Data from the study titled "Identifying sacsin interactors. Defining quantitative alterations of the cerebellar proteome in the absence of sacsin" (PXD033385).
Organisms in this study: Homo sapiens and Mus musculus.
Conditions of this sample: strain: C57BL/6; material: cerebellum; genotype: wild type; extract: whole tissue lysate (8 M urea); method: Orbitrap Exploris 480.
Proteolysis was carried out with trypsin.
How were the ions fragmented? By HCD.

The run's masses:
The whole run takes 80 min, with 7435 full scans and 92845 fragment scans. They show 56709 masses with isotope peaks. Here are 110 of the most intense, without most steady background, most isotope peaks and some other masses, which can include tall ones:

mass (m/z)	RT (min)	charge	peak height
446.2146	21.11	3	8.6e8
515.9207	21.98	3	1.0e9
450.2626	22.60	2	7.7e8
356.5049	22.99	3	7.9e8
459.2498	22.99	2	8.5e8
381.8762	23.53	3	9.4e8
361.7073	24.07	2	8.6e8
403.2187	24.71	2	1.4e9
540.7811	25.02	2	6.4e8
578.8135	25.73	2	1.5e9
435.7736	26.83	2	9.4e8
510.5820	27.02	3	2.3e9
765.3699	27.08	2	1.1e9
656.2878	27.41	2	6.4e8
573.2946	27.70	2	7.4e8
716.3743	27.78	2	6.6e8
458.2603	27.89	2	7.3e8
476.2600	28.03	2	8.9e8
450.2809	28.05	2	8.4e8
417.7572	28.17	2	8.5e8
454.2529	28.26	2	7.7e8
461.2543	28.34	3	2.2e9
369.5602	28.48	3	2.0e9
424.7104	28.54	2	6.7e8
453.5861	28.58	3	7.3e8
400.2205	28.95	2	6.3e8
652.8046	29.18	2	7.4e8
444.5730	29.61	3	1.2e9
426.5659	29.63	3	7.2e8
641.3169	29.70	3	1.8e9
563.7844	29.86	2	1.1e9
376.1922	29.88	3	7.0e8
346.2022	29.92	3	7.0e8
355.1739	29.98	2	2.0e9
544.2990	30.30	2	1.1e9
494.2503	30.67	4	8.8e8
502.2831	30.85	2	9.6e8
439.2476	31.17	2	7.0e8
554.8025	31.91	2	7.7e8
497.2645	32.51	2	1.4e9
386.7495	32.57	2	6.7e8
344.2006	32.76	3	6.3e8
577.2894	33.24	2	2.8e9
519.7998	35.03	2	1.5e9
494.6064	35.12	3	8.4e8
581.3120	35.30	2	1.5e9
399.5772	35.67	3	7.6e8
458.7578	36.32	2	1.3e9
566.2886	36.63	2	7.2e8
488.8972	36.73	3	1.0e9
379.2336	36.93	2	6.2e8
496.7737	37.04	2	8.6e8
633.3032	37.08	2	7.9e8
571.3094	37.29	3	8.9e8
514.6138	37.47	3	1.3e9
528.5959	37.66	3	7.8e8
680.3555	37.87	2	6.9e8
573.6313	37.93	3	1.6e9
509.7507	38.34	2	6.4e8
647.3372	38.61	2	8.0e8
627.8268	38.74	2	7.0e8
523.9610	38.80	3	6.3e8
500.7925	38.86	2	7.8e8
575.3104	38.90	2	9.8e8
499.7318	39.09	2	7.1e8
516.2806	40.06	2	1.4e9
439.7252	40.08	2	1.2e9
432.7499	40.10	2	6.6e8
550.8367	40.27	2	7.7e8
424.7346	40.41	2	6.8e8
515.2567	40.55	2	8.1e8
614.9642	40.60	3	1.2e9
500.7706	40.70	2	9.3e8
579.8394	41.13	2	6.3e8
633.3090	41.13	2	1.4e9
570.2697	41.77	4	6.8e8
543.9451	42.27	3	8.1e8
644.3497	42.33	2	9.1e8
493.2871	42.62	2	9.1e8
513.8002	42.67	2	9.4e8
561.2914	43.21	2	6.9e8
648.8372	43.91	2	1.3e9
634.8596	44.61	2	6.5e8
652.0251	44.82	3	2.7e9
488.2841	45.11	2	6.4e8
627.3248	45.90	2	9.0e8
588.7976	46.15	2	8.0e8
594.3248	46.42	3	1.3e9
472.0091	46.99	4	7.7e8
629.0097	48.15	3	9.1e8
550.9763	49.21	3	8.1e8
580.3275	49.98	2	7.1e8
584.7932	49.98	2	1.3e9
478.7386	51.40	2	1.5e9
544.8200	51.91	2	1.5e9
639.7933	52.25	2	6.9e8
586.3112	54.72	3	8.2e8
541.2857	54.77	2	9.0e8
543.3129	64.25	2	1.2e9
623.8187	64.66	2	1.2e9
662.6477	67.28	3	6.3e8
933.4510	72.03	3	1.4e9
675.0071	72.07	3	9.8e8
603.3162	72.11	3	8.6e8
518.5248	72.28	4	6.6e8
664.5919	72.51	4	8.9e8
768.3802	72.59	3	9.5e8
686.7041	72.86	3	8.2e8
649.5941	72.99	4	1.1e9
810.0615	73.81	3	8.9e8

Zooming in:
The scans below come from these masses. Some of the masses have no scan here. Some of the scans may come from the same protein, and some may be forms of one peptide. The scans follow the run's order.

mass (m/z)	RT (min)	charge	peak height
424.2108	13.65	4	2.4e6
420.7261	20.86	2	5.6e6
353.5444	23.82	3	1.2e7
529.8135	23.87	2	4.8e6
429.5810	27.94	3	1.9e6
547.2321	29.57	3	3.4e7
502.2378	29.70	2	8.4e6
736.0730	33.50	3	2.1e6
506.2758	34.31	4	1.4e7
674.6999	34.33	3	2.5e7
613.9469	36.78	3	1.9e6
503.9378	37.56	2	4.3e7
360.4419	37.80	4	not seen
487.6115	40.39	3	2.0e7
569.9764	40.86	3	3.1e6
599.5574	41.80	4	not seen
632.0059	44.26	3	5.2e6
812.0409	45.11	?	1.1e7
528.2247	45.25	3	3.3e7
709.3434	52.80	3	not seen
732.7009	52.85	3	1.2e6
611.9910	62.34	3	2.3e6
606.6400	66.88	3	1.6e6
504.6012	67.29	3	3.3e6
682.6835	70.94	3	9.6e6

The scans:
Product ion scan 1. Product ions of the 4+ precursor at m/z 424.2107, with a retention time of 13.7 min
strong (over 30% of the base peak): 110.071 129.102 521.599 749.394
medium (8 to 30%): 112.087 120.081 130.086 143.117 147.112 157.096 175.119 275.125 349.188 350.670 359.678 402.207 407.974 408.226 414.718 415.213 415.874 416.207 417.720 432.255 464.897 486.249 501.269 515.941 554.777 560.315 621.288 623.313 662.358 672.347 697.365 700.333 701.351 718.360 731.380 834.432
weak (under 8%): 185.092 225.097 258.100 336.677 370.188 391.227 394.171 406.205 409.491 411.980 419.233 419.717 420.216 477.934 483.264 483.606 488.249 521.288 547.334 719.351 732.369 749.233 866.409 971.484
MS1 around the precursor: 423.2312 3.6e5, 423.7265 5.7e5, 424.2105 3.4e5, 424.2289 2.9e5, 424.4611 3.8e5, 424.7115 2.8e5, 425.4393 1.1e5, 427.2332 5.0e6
Best hit: MGLFHHHHHQGLSR [almost certain, 99%]
From: Rab11 family-interacting protein 5 (Rab11fip5, Q8R361)
Fragment assignments:
175.119,y1
432.255,y4
560.315,y5
349.188,y6++
834.432,y7
417.720,y7++
971.484,y8
486.249,y8++
554.777,y9++
370.188,y9+++
623.313,y10++
415.874,y10+++
464.897,y11+++
521.599,y13+++
110.071,immonium H
112.087,immonium R-NH3
120.081,immonium F
416.207,y10+++ isotope

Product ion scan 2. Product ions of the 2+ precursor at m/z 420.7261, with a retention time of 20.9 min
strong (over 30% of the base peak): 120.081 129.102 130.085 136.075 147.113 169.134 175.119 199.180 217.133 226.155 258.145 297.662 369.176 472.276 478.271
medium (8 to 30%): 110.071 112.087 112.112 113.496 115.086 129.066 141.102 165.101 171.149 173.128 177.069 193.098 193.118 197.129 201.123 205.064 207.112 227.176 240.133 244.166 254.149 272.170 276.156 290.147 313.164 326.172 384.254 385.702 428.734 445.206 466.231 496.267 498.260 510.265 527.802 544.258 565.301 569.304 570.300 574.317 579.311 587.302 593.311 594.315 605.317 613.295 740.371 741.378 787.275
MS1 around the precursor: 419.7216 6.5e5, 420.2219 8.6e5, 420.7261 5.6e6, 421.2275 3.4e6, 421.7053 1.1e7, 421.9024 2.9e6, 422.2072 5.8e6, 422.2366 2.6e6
Best hit: VPGDPLDK [almost certain, 99%]
From: 116 kDa U5 small nuclear ribonucleoprotein component (Eftud2, O08810)
Fragment assignments:
147.113,y1
472.276,y4
587.302,y5
741.378,y7
197.129,b2
254.149,b3
369.176,b4
466.231,b5
579.311,b6
129.102,y1-H2O
130.085,y1-NH3
169.134,a2
226.155,a3
326.172,DPL internal

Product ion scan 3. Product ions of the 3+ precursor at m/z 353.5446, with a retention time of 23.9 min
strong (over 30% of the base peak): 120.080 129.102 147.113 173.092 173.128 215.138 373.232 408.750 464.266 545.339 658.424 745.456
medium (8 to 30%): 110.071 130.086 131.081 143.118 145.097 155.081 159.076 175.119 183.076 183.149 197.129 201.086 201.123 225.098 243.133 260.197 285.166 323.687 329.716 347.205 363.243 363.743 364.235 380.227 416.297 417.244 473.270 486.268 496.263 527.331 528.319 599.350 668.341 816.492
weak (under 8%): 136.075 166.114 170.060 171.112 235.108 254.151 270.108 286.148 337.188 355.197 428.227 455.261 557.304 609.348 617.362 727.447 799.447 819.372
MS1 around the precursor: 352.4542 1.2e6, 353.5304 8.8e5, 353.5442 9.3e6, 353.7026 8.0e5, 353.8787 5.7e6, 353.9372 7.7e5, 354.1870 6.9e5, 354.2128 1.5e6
Best hit: LEASIERIK [almost certain, 99%]
From: Guanine nucleotide-binding protein G(I)/G(S)/G(O) subunit gamma-12 (Gng12, Q9DAS9)
Fragment assignments:
147.113,y1
260.197,y2
416.297,y3
545.339,y4
658.424,y5
329.716,y5++
745.456,y6
373.232,y6++
816.492,y7
408.750,y7++
473.270,y8++
243.133,b2
129.102,y1-H2O
130.086,y1-NH3
527.331,y4-H2O
727.447,y6-H2O
464.266,y8-H2O++
215.138,a2
131.081,AS-CO internal
159.076,AS internal
173.092,EA-CO internal
173.128,SI-CO internal
183.076,EA-H2O internal
201.086,EA internal
201.123,SI internal
286.148,ER internal
486.268,SIER internal

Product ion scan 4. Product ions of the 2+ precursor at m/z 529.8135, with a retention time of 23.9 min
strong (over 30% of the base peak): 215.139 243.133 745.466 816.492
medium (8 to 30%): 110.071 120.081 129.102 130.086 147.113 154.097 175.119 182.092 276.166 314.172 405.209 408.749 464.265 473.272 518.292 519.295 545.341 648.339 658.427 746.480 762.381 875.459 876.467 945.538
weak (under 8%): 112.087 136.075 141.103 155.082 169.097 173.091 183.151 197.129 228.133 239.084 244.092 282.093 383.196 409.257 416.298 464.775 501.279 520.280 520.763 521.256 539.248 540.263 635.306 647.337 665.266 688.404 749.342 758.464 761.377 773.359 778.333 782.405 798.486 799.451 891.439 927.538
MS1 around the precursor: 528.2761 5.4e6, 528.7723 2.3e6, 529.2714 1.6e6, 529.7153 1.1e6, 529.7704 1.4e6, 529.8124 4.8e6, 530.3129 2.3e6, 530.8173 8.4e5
Same neutral mass as scan 3, in a different charge state and at about the same time. Shared peaks include scan 3's y1, y3, y4, y5, y6, y7, y7++ and y8++.
Best hit: LEASIERIK [almost certain, 99%]
From: Guanine nucleotide-binding protein G(I)/G(S)/G(O) subunit gamma-12 (Gng12, Q9DAS9)
Fragment assignments:
147.113,y1
416.298,y3
545.341,y4
658.427,y5
745.466,y6
816.492,y7
408.749,y7++
945.538,y8
473.272,y8++
243.133,b2
314.172,b3
129.102,y1-H2O
130.086,y1-NH3
798.486,y7-H2O
927.538,y8-H2O
464.265,y8-H2O++
383.196,b4-H2O
782.405,b7-NH3
215.139,a2
112.087,immonium R-NH3

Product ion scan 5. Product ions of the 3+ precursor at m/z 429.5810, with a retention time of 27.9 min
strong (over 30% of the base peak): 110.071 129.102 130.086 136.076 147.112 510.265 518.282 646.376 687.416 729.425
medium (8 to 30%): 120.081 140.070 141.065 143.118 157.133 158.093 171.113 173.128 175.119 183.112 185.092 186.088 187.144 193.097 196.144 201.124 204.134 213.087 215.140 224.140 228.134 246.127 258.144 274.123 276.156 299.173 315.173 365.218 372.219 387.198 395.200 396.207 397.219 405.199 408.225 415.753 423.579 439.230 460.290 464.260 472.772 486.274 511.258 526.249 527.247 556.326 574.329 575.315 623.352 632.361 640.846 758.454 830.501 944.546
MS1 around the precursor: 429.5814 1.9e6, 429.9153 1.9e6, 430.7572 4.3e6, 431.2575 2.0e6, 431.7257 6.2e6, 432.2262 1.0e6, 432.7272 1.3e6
Best hit: QTLNAIKLEEK [almost certain, 99%]
From: Eukaryotic translation initiation factor 5B (Eif5b, Q05D44)
Fragment assignments:
147.112,y1
276.156,y2
405.199,y3
518.282,y4
646.376,y5
830.501,y7
415.753,y7++
944.546,y8
472.772,y8++
129.102,y1-H2O
130.086,y1-NH3
258.144,y2-H2O
464.260,y8-NH3++
213.087,b2-NH3
439.230,b4-H2O
510.265,b5-H2O
511.258,b5-NH3
623.352,b6-H2O
423.579,prec-H2O+++
299.173,LNA internal
Likely also present: VALNTLAR (2+, m/z 429.26): b2 171.113, y1 175.119, y4 460.290, y5 574.329, y6 687.416, y7 758.454

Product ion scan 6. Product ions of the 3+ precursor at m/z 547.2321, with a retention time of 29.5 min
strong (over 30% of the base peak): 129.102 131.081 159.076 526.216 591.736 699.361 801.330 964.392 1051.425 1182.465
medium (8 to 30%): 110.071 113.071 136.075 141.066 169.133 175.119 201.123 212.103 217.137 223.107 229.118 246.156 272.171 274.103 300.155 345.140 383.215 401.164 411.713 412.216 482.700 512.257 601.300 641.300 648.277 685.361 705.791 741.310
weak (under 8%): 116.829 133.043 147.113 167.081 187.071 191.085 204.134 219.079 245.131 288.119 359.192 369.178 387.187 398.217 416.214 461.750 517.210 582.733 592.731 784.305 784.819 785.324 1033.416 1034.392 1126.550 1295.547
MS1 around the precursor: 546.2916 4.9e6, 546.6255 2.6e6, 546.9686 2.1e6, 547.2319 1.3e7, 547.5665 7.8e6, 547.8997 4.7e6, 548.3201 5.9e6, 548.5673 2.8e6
Best hit: ASADLMSYC(cam)EEHAR [almost certain, 99%]
From: Guanine nucleotide-binding protein G(I)/G(S)/G(O) subunit gamma-12 (Gng12, Q9DAS9)
Fragment assignments:
175.119,y1
246.156,y2
383.215,y3
512.257,y4
641.300,y5
801.330,y6
401.164,y6++
964.392,y7
482.700,y7++
1051.425,y8
526.216,y8++
1182.465,y9
591.736,y9++
1295.547,y10
648.277,y10++
705.791,y11++
741.310,y12++
784.819,y13++
159.076,b2
345.140,b4
784.305,y6-NH3
1033.416,y8-H2O
1034.392,y8-NH3
517.210,y8-H2O++
582.733,y9-H2O++
141.066,b2-H2O
212.103,b3-H2O
131.081,a2
187.071,AD internal
191.085,MS-CO internal
201.123,DL-CO internal
217.137,LM-CO internal
219.079,MS internal
229.118,DL internal
245.131,LM internal
274.103,SAD internal
300.155,ADL internal
387.187,SADL internal
110.071,immonium H
133.043,immonium C(cam)
136.075,immonium Y
785.324,y13++ isotope

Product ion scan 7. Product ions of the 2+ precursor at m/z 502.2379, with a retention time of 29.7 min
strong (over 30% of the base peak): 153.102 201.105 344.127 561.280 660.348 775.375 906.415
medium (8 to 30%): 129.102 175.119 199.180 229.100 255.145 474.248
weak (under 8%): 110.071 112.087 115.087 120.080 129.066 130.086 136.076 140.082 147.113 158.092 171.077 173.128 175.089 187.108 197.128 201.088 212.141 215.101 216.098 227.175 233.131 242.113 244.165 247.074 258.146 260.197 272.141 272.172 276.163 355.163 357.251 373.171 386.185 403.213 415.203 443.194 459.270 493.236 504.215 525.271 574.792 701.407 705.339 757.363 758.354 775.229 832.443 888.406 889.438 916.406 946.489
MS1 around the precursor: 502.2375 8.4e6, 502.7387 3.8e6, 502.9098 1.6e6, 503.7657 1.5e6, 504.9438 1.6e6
Best hit: PMDVSAMPR [almost certain, 99%]
From: Centrosomal protein of 170 kDa (Cep170, Q6A065)
Fragment assignments:
175.119,y1
272.172,y2
403.213,y3
474.248,y4
561.280,y5
660.348,y6
775.375,y7
906.415,y8
229.100,b2
344.127,b3
443.194,b4
158.092,y1-NH3
255.145,y2-NH3
386.185,y3-NH3
272.141,y5-H2O++
757.363,y7-H2O
758.354,y7-NH3
888.406,y8-H2O
201.105,a2
415.203,a4
493.236,prec-H2O++
187.108,VS internal
215.101,DV internal
247.074,MD internal
258.146,VSA internal
373.171,DVSA internal
112.087,immonium R-NH3

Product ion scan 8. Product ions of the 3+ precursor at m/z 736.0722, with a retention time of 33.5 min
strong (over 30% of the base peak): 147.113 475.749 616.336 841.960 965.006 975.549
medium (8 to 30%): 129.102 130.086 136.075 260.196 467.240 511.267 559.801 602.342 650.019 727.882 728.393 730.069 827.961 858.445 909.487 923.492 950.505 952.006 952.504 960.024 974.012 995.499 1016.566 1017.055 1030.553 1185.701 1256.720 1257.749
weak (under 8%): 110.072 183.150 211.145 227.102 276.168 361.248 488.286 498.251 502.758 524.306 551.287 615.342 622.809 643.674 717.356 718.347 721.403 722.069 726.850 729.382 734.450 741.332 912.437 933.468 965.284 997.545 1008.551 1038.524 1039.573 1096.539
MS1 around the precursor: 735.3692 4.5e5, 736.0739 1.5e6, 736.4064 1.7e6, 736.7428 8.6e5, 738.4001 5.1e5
Best hit: RRGHVTQDAPIPGSPLYTIK [highly likely, 90%]
From: 116 kDa U5 small nuclear ribonucleoprotein component (Eftud2, O08810)
Fragment assignments:
147.113,y1
260.196,y2
361.248,y3
524.306,y4
734.450,y6
975.549,y9
488.286,y9++
1185.701,y11
1256.720,y12
950.505,b8
475.749,b8++
511.267,b9++
559.801,b10++
616.336,b11++
841.960,b16++
923.492,b17++
974.012,b18++
1030.553,b19++
129.102,y1-H2O
130.086,y1-NH3
1016.566,y19-H2O++
1017.055,y19-NH3++
933.468,b8-NH3
467.240,b8-NH3++
502.758,b9-NH3++
551.287,b10-NH3++
727.882,b14-H2O++
965.006,b18-H2O++
730.069,prec-H2O+++
183.150,PI-CO internal
211.145,PI internal
110.072,immonium H
136.075,immonium Y

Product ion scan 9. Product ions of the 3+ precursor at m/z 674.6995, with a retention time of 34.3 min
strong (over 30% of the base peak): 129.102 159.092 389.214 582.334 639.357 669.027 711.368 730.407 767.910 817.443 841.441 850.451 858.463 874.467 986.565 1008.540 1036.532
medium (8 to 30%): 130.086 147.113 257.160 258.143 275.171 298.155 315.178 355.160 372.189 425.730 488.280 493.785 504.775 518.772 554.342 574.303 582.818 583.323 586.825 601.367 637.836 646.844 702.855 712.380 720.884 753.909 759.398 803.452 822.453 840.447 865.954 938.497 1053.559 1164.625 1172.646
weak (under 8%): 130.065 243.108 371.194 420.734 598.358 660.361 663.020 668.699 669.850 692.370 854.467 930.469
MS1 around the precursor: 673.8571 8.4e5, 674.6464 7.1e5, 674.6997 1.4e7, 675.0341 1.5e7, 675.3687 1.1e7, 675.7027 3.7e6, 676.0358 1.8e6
Best hit: TGRGPLGPNWKQELVNQK [almost certain, 99%]
From: Phosphatidylinositol transfer protein alpha isoform (Pitpna, P53810)
Fragment assignments:
147.113,y1
275.171,y2
389.214,y3
488.280,y4
601.367,y5
730.407,y6
858.463,y7
986.565,y8
493.785,y8++
1172.646,y9
586.825,y9++
692.370,y11++
720.884,y12++
854.467,y15++
315.178,b3
582.334,b6
639.357,b7
850.451,b9
425.730,b9++
1036.532,b10
518.772,b10++
1164.625,b11
582.818,b11++
646.844,b12++
711.368,b13++
767.910,b14++
817.443,b15++
874.467,b16++
938.497,b17++
129.102,y1-H2O
130.086,y1-NH3
257.160,y2-H2O
258.143,y2-NH3
372.189,y3-NH3
841.441,y7-NH3
420.734,y7-H2O++
298.155,b3-NH3
574.303,b11-NH3++
637.836,b12-H2O++
702.855,b13-NH3++
759.398,b14-NH3++
865.954,b16-NH3++
554.342,a6
822.453,a9
1008.540,a10
668.699,prec-H2O+++
669.027,prec-NH3+++
243.108,NQ internal
371.194,QEL internal
159.092,immonium W
583.323,b11++ isotope

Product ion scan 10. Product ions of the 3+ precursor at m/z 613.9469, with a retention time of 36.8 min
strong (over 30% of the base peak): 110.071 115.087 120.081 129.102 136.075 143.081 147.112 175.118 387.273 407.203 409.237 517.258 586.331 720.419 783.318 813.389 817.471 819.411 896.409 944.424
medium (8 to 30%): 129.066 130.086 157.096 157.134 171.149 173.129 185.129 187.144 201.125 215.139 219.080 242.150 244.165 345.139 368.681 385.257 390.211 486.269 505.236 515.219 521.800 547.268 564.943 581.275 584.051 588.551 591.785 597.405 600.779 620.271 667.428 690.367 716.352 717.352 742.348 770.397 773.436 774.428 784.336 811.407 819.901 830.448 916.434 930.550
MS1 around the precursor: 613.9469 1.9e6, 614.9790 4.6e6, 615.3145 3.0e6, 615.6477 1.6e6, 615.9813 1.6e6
Best hit: NRDEVQAMIYDDGASR [almost certain, 99%]
From: Complement C1q tumor necrosis factor-related protein 4 (C1qtnf4, Q8R066)
Fragment assignments:
175.118,y1
390.211,y4
505.236,y5
620.271,y6
783.318,y7
896.409,y8
515.219,b4
742.348,b6
813.389,b7
407.203,b7++
944.424,b8
916.434,a8
136.075,immonium Y

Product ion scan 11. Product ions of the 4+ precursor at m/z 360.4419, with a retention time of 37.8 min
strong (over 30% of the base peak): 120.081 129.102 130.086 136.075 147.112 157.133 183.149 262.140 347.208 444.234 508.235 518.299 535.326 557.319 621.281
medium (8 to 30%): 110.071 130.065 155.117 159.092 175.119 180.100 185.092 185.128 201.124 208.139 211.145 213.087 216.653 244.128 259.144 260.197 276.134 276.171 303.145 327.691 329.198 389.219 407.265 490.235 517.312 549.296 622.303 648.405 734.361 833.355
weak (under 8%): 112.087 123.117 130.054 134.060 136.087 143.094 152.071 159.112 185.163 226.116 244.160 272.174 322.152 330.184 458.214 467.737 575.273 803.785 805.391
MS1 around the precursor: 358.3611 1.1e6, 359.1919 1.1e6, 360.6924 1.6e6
Best hit: KFAIYRWDPDK [almost certain, 99%]
From: Succinate dehydrogenase [ubiquinone] iron-sulfur subunit, mitochondrial (Sdhb, Q9CQA3)
Fragment assignments:
147.112,y1
262.140,y2
180.100,y3++
490.235,y7++
276.171,b2
347.208,b3
129.102,y1-H2O
130.086,y1-NH3
244.128,y2-H2O
259.144,b2-NH3
329.198,b3-H2O
330.184,b3-NH3
458.214,RWD internal
621.281,YRWD internal
112.087,immonium R-NH3
120.081,immonium F
136.075,immonium Y
159.092,immonium W

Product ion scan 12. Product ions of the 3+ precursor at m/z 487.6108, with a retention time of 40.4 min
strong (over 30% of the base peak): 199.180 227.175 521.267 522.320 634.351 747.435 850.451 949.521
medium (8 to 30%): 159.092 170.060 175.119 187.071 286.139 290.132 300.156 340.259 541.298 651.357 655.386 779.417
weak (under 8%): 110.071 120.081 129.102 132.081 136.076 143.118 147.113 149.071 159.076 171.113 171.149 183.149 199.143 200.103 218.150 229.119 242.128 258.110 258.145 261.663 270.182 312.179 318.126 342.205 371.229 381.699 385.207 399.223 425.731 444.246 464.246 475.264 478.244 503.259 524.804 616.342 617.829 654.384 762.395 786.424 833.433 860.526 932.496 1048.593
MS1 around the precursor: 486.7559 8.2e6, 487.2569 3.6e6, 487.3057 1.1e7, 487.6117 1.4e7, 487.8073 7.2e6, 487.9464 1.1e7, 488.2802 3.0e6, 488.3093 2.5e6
Best hit: ILDAVVAQEPLHR [almost certain, 99%]
From: 116 kDa U5 small nuclear ribonucleoprotein component (Eftud2, O08810)
Fragment assignments:
175.119,y1
312.179,y2
522.320,y4
261.663,y4++
651.357,y5
779.417,y6
850.451,y7
425.731,y7++
949.521,y8
475.264,y8++
1048.593,y9
524.804,y9++
617.829,y11++
227.175,b2
342.205,b3
762.395,y6-NH3
381.699,y6-NH3++
833.433,y7-NH3
932.496,y8-NH3
199.180,a2
143.118,AV-CO internal
159.076,DA-CO internal
171.113,AV internal
171.149,VV-CO internal
187.071,DA internal
199.143,VV internal
200.103,AQ internal
229.119,LD internal
258.110,QE internal
270.182,AVV internal
286.139,DAV internal
300.156,LDA internal
385.207,DAVV internal
399.223,LDAV internal
110.071,immonium H

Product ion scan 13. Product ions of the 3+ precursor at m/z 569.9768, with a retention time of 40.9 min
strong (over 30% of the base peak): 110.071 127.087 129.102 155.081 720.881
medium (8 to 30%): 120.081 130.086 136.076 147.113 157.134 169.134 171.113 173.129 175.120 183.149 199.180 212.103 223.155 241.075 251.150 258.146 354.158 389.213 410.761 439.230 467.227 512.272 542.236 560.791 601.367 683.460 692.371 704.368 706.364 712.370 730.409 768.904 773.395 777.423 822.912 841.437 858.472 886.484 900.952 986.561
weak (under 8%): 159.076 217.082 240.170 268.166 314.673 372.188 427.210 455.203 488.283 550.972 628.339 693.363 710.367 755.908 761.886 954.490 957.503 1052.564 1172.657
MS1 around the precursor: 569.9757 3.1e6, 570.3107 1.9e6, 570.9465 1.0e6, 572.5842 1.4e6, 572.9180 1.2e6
Against scan 9, this peptide measures about 314.17 Da lighter. The peaks in common include that scan's y3, y4, y5, y6, y7, y8, y11++ and y12++. Moved by the same mass: that scan's b6 to 268.166 (b3 here).
Best hit: GPLGPNWKQELVNQK [almost certain, 99%]
From: Phosphatidylinositol transfer protein alpha isoform (Pitpna, P53810)
Fragment assignments:
147.113,y1
389.213,y3
488.283,y4
601.367,y5
730.409,y6
858.472,y7
986.561,y8
692.371,y11++
720.881,y12++
777.423,y13++
550.972,y14+++
155.081,b2
268.166,b3
129.102,y1-H2O
130.086,y1-NH3
258.146,y2-NH3
372.188,y3-NH3
841.437,y7-NH3
712.370,y12-NH3++
768.904,y13-NH3++
127.087,a2
240.170,a3
171.113,LG internal
212.103,PN internal
455.203,GPNW internal

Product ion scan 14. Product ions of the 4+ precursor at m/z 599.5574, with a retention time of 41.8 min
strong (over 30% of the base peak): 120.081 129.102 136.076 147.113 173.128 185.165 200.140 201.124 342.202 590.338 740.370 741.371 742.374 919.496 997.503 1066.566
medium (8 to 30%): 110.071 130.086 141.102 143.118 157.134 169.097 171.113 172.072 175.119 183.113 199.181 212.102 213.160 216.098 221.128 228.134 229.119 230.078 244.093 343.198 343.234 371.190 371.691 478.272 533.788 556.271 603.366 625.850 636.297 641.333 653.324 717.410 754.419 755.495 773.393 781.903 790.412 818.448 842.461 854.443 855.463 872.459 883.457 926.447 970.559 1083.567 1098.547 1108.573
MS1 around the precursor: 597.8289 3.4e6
Best hit: IVNDNPYGNGTAIFTTNGATARK [almost certain, 99%]
From: Methylmalonate-semialdehyde/malonate-semialdehyde dehydrogenase [acylating], mitochondrial (Aldh6a1, Q9EQ20)
Fragment assignments:
147.113,y1
603.366,y6
717.410,y7
818.448,y8
919.496,y9
1066.566,y10
533.788,y10++
590.338,y11++
625.850,y12++
790.412,y16++
213.160,b2
556.271,b5
653.324,b6
129.102,y1-H2O
130.086,y1-NH3
781.903,y16-NH3++
636.297,b6-NH3
185.165,a2
343.198,GTAI internal
120.081,immonium F
136.076,immonium Y

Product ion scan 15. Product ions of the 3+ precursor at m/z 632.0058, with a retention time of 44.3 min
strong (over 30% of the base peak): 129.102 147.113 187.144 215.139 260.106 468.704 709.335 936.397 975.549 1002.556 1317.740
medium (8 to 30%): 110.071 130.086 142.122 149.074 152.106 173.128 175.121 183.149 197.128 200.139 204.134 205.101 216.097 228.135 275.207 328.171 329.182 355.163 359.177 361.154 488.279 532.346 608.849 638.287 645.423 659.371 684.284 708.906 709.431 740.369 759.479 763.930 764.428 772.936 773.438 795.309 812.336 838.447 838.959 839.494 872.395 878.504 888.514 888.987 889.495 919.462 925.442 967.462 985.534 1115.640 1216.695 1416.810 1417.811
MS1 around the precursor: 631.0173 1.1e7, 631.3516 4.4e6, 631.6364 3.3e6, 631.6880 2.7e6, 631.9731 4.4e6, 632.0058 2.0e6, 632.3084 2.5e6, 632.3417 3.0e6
Compared with scan 8, this peptide measures about 312.20 Da lighter. Shared peaks include that scan's y1, y9 and y9++. Moved by the same mass, divided by the ion's charge: that scan's b9++ to 355.163 (b7++ here).
Best hit: GHVTQDAPIPGSPLYTIK [highly likely, 90%]
From: 116 kDa U5 small nuclear ribonucleoprotein component (Eftud2, O08810)
Fragment assignments:
147.113,y1
878.504,y8
975.549,y9
488.279,y9++
638.287,b6
355.163,b7++
919.462,b9
129.102,y1-H2O
130.086,y1-NH3
110.071,immonium H
Likely also present: LTMQVTTLNENLGTVKK (3+, m/z 630.68): b2 215.139, y2 275.207, y5 532.346, y8 888.514, y9 1002.556, y10 1115.640, y11 1216.695, y12 1317.740, y13 1416.810

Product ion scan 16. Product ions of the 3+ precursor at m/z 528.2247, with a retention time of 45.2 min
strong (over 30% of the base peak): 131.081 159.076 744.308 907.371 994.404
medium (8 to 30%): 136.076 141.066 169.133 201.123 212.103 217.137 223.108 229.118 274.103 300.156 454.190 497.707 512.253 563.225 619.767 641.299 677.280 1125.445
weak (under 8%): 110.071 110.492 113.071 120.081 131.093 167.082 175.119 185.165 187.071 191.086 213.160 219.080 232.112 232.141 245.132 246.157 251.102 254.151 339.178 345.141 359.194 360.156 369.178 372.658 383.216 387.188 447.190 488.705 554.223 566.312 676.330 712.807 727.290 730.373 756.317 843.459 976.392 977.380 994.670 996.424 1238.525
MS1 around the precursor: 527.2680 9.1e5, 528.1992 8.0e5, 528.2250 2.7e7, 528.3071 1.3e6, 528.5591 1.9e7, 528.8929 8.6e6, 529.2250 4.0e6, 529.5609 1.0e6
Relative to scan 6, this peptide measures about 57.02 Da lighter. The peaks in common include scan 6's b2, b4, y1, y2, y3, y4 and y5. Shifted by that mass, divided by the ion's charge: scan 6's y6 to 744.308, y6++ to 372.658, y7 to 907.371, y7++ to 454.190, y8 to 994.404.
Best hit: ASADLMSYCEEHAR [almost certain, 99%]
From: Guanine nucleotide-binding protein G(I)/G(S)/G(O) subunit gamma-12 (Gng12, Q9DAS9)
Fragment assignments:
175.119,y1
246.157,y2
383.216,y3
512.253,y4
641.299,y5
744.308,y6
372.658,y6++
907.371,y7
454.190,y7++
994.404,y8
497.707,y8++
1125.445,y9
563.225,y9++
1238.525,y10
619.767,y10++
677.280,y11++
712.807,y12++
756.317,y13++
159.076,b2
345.141,b4
727.290,y6-NH3
976.392,y8-H2O
977.380,y8-NH3
488.705,y8-H2O++
554.223,y9-H2O++
141.066,b2-H2O
212.103,b3-H2O
131.081,a2
187.071,AD internal
191.086,MS-CO internal
201.123,DL-CO internal
217.137,LM-CO internal
219.080,MS internal
223.108,SY-CO internal
229.118,DL internal
245.132,LM internal
251.102,SY internal
274.103,SAD internal
300.156,ADL internal
360.156,DLM internal
387.188,SADL internal
447.190,DLMS internal
110.071,immonium H
136.076,immonium Y

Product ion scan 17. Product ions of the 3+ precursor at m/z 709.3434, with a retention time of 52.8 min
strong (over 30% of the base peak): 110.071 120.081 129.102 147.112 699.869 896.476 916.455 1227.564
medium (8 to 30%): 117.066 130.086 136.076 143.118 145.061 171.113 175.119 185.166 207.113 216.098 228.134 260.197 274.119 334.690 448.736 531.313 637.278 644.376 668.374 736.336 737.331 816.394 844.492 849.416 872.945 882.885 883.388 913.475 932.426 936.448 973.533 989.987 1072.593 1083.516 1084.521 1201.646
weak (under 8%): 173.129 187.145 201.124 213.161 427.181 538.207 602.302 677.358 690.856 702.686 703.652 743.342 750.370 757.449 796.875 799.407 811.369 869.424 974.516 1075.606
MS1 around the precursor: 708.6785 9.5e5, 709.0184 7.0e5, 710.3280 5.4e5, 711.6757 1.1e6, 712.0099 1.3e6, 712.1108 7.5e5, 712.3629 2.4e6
Best hit: GSFSLSVRDYDPMHGDVIK selected as M+3 [highly likely, 90%]
From: Tyrosine-protein kinase Lyn (Lyn, P25911)
Fragment assignments:
147.112,y1
260.197,y2
531.313,y5
668.374,y6
334.690,y6++
799.407,y7
896.476,y8
448.736,y8++
816.394,y14++
872.945,y15++
916.455,y16++
989.987,y17++
145.061,b2
1227.564,b11
882.885,b16++
932.426,b17++
129.102,y1-H2O
130.086,y1-NH3
274.119,b3-H2O
117.066,a2
173.129,SL-CO internal
185.166,VI-CO internal
201.124,SL internal
213.161,VI internal
538.207,PMHGD internal
637.278,PMHGDV internal
110.071,immonium H
120.081,immonium F
136.076,immonium Y
883.388,b16++ isotope

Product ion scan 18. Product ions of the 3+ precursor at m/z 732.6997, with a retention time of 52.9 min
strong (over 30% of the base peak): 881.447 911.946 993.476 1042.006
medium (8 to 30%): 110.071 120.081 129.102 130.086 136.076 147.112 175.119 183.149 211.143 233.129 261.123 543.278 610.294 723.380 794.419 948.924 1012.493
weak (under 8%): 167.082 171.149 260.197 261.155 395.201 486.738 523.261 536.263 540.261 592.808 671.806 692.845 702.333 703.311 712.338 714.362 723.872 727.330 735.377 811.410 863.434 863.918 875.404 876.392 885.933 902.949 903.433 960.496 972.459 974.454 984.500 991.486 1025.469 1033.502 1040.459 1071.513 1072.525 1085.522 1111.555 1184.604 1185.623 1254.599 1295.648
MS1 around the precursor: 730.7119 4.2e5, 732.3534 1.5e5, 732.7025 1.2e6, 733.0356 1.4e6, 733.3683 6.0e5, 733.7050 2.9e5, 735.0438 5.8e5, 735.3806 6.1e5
Best hit: IPYPGRTNADVMSALSQGYR [almost certain, 99%]
From: Tyrosine-protein kinase Lyn (Lyn, P25911)
Fragment assignments:
175.119,y1
395.201,y3
523.261,y4
610.294,y5
723.380,y6
794.419,y7
881.447,y8
1012.493,y9
1111.555,y10
911.946,y17++
993.476,y18++
1042.006,y19++
211.143,b2
1085.522,b10
543.278,b10++
1184.604,b11
592.808,b11++
902.949,y17-H2O++
903.433,y17-NH3++
1033.502,y19-NH3++
692.845,b13-H2O++
183.149,a2
233.129,PY-CO internal
261.123,PY internal
136.076,immonium Y

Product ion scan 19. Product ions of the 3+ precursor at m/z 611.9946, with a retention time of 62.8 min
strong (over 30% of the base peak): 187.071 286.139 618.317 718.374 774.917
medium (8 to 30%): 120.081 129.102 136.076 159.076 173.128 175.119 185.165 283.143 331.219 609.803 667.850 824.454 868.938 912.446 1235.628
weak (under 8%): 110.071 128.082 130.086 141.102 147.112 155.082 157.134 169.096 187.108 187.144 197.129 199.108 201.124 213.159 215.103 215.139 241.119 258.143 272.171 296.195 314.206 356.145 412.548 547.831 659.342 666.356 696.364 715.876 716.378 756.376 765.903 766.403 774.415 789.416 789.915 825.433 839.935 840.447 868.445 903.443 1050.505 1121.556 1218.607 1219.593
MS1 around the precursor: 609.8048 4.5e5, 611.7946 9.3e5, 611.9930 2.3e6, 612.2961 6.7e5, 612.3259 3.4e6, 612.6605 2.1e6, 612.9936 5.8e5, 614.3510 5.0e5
Best hit: DAVITVPAFFNQAERR [highly likely, 90%]
From: Hypoxia up-regulated protein 1 (Hyou1, Q9JKR6)
Fragment assignments:
175.119,y1
331.219,y2
1235.628,y10
618.317,y10++
667.850,y11++
718.374,y12++
774.917,y13++
824.454,y14++
187.071,b2
286.139,b3
756.376,y6-NH3
903.443,y7-NH3
1050.505,y8-NH3
1121.556,y9-NH3
1218.607,y10-NH3
609.803,y10-NH3++
659.342,y11-NH3++
766.403,y13-NH3++
159.076,a2
258.143,a3
141.102,PA-CO internal
169.096,PA internal
173.128,TV-CO internal
185.165,VI-CO internal
187.144,IT-CO internal
197.129,VP internal
201.124,TV internal
213.159,VI internal
215.139,IT internal
296.195,VIT-H2O internal
314.206,VIT internal
120.081,immonium F

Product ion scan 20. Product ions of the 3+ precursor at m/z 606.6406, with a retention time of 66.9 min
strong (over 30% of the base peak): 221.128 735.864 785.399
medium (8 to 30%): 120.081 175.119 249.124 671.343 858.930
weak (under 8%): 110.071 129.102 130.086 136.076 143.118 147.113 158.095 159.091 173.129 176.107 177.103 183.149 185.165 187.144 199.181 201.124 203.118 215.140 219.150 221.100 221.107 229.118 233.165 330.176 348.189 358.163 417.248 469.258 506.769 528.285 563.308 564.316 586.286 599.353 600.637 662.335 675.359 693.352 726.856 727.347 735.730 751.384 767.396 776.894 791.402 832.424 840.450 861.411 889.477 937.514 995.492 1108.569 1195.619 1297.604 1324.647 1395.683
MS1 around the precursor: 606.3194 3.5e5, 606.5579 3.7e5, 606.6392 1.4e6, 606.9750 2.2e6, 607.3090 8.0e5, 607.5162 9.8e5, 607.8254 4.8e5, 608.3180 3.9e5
Best hit: TFVEESIYREFLER [almost certain, 99%]
From: Aldehyde dehydrogenase X, mitochondrial (Aldh1b1, Q9CZS1)
Fragment assignments:
175.119,y1
417.248,y3
564.316,y4
693.352,y5
506.769,y7++
563.308,y8++
671.343,y10++
735.864,y11++
785.399,y12++
858.930,y13++
249.124,b2
348.189,b3
158.095,y1-NH3
675.359,y5-H2O
832.424,y6-NH3
995.492,y7-NH3
1108.569,y8-NH3
1195.619,y9-NH3
1324.647,y10-NH3
662.335,y10-H2O++
726.856,y11-H2O++
727.347,y11-NH3++
776.894,y12-NH3++
330.176,b3-H2O
221.128,a2
600.637,prec-H2O+++
173.129,SI-CO internal
201.124,SI internal
229.118,VE internal
358.163,VEE internal
120.081,immonium F
136.076,immonium Y

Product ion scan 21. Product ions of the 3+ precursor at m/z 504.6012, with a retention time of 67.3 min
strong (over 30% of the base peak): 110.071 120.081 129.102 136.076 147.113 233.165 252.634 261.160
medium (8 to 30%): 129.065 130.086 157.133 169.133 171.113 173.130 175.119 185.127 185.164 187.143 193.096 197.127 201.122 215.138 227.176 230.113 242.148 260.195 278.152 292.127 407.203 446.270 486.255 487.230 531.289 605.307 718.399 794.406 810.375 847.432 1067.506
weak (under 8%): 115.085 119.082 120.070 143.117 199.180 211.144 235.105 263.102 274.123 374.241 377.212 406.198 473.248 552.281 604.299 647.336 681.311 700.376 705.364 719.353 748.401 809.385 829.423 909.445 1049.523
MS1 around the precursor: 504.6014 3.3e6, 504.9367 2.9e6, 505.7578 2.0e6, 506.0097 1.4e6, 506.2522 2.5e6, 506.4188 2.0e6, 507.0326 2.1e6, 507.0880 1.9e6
Best hit: LFLAGYELTPTMR [almost certain, 99%]
From: Vacuolar protein sorting-associated protein 26B (Vps26b, Q8C0E2)
Fragment assignments:
175.119,y1
407.203,y3
252.634,y4++
605.307,y5
718.399,y6
847.432,y7
1067.506,y9
261.160,b2
374.241,b3
794.406,b7
486.255,y4-H2O
487.230,y4-NH3
700.376,y6-H2O
829.423,y7-H2O
1049.523,y9-H2O
233.165,a2
129.065,AG internal
157.133,LA-CO internal
185.127,LA internal
187.143,LT-CO internal
197.127,LT-H2O internal
215.138,LT internal
242.148,LAG internal
292.127,AGY internal
406.198,YEL internal
120.081,immonium F
136.076,immonium Y

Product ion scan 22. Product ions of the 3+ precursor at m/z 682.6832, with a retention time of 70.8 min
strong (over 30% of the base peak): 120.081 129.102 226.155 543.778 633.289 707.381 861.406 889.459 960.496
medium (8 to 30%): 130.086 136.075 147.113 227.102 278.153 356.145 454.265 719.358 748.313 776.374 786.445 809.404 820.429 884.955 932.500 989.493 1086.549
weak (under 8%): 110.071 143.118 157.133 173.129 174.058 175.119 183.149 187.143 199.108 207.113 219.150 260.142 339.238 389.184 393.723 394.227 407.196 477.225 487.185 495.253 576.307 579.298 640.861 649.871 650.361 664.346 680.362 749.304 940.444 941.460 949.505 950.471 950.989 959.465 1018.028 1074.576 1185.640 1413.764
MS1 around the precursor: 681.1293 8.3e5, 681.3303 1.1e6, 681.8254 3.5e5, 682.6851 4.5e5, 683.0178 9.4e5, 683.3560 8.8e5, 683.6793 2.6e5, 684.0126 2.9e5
Best hit: (ac)-MFRIEGLAPKLDPEEMK [almost certain, 99%]
From: Mitochondrial import receptor subunit TOM5 homolog (Tomm5, B1AXP6)
Fragment assignments:
147.113,y1
278.153,y2
407.196,y3
633.289,y5
748.313,y6
861.406,y7
989.493,y8
495.253,y8++
1086.549,y9
543.778,y9++
579.298,y10++
664.346,y12++
174.058,b1
477.225,b3
719.358,b5
776.374,b6
889.459,b7
960.496,b8
1185.640,b10
649.871,b11++
1413.764,b12
707.381,b12++
820.429,b14++
884.955,b15++
950.471,b16++
129.102,y1-H2O
130.086,y1-NH3
260.142,y2-H2O
389.184,y3-H2O
640.861,b11-H2O++
941.460,b16-H2O++
932.500,a8
199.108,PE-CO internal
226.155,PK internal
227.102,PE internal
339.238,PKL internal
356.145,PEE internal
454.265,PKLD internal
487.185,PEEM internal
680.362,PKLDPE internal
120.081,immonium F

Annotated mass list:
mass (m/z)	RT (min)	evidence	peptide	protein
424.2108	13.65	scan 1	MGLFHHHHHQGLSR	Rab11fip5
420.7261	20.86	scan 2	VPGDPLDK	Eftud2
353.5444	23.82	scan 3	LEASIERIK	Gng12
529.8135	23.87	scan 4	LEASIERIK	Gng12
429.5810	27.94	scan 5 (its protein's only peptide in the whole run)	QTLNAIKLEEK	Eif5b (rests on one peptide)
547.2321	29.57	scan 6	ASADLMSYC(cam)EEHAR	Gng12
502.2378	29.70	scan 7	PMDVSAMPR	Cep170
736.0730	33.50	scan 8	RRGHVTQDAPIPGSPLYTIK	Eftud2
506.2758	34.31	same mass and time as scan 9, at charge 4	TGRGPLGPNWKQELVNQK	Pitpna
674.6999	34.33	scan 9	TGRGPLGPNWKQELVNQK	Pitpna
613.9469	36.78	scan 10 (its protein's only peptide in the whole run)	NRDEVQAMIYDDGASR	C1qtnf4 (rests on one peptide)
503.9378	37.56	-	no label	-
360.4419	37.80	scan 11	KFAIYRWDPDK	Sdhb
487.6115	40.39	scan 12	ILDAVVAQEPLHR	Eftud2
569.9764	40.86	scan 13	GPLGPNWKQELVNQK	Pitpna
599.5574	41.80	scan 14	IVNDNPYGNGTAIFTTNGATARK	Aldh6a1
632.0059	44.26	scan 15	GHVTQDAPIPGSPLYTIK	Eftud2
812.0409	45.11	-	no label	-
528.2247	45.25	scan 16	ASADLMSYCEEHAR	Gng12
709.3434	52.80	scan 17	GSFSLSVRDYDPMHGDVIK selected as M+3	Lyn
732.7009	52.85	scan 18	IPYPGRTNADVMSALSQGYR	Lyn
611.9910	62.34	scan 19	DAVITVPAFFNQAERR	Hyou1
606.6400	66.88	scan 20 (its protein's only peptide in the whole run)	TFVEESIYREFLER	Aldh1b1 (rests on one peptide)
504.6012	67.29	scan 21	LFLAGYELTPTMR	Vps26b
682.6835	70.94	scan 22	(ac)-MFRIEGLAPKLDPEEMK	Tomm5

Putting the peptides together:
- Scans 2, 8, 12 and 15: 4 peptides of 116 kDa U5 small nuclear ribonucleoprotein component (Eftud2, O08810). These scans cover residues 790-802, 852-871 and 906-913 of its 971 residues.
- Scans 3, 4, 6 and 16: 2 peptides of Guanine nucleotide-binding protein G(I)/G(S)/G(O) subunit gamma-12 (Gng12, Q9DAS9). These scans cover residues 23-31 and 35-48 of its 72 residues.
- Scans 9 and 13: 2 peptides of Phosphatidylinositol transfer protein alpha isoform (Pitpna, P53810). These scans cover residues 169-186 of its 271 residues.
- Scans 17 and 18: 2 peptides of Tyrosine-protein kinase Lyn (Lyn, P25911). These scans cover residues 163-181 and 442-461 of its 512 residues.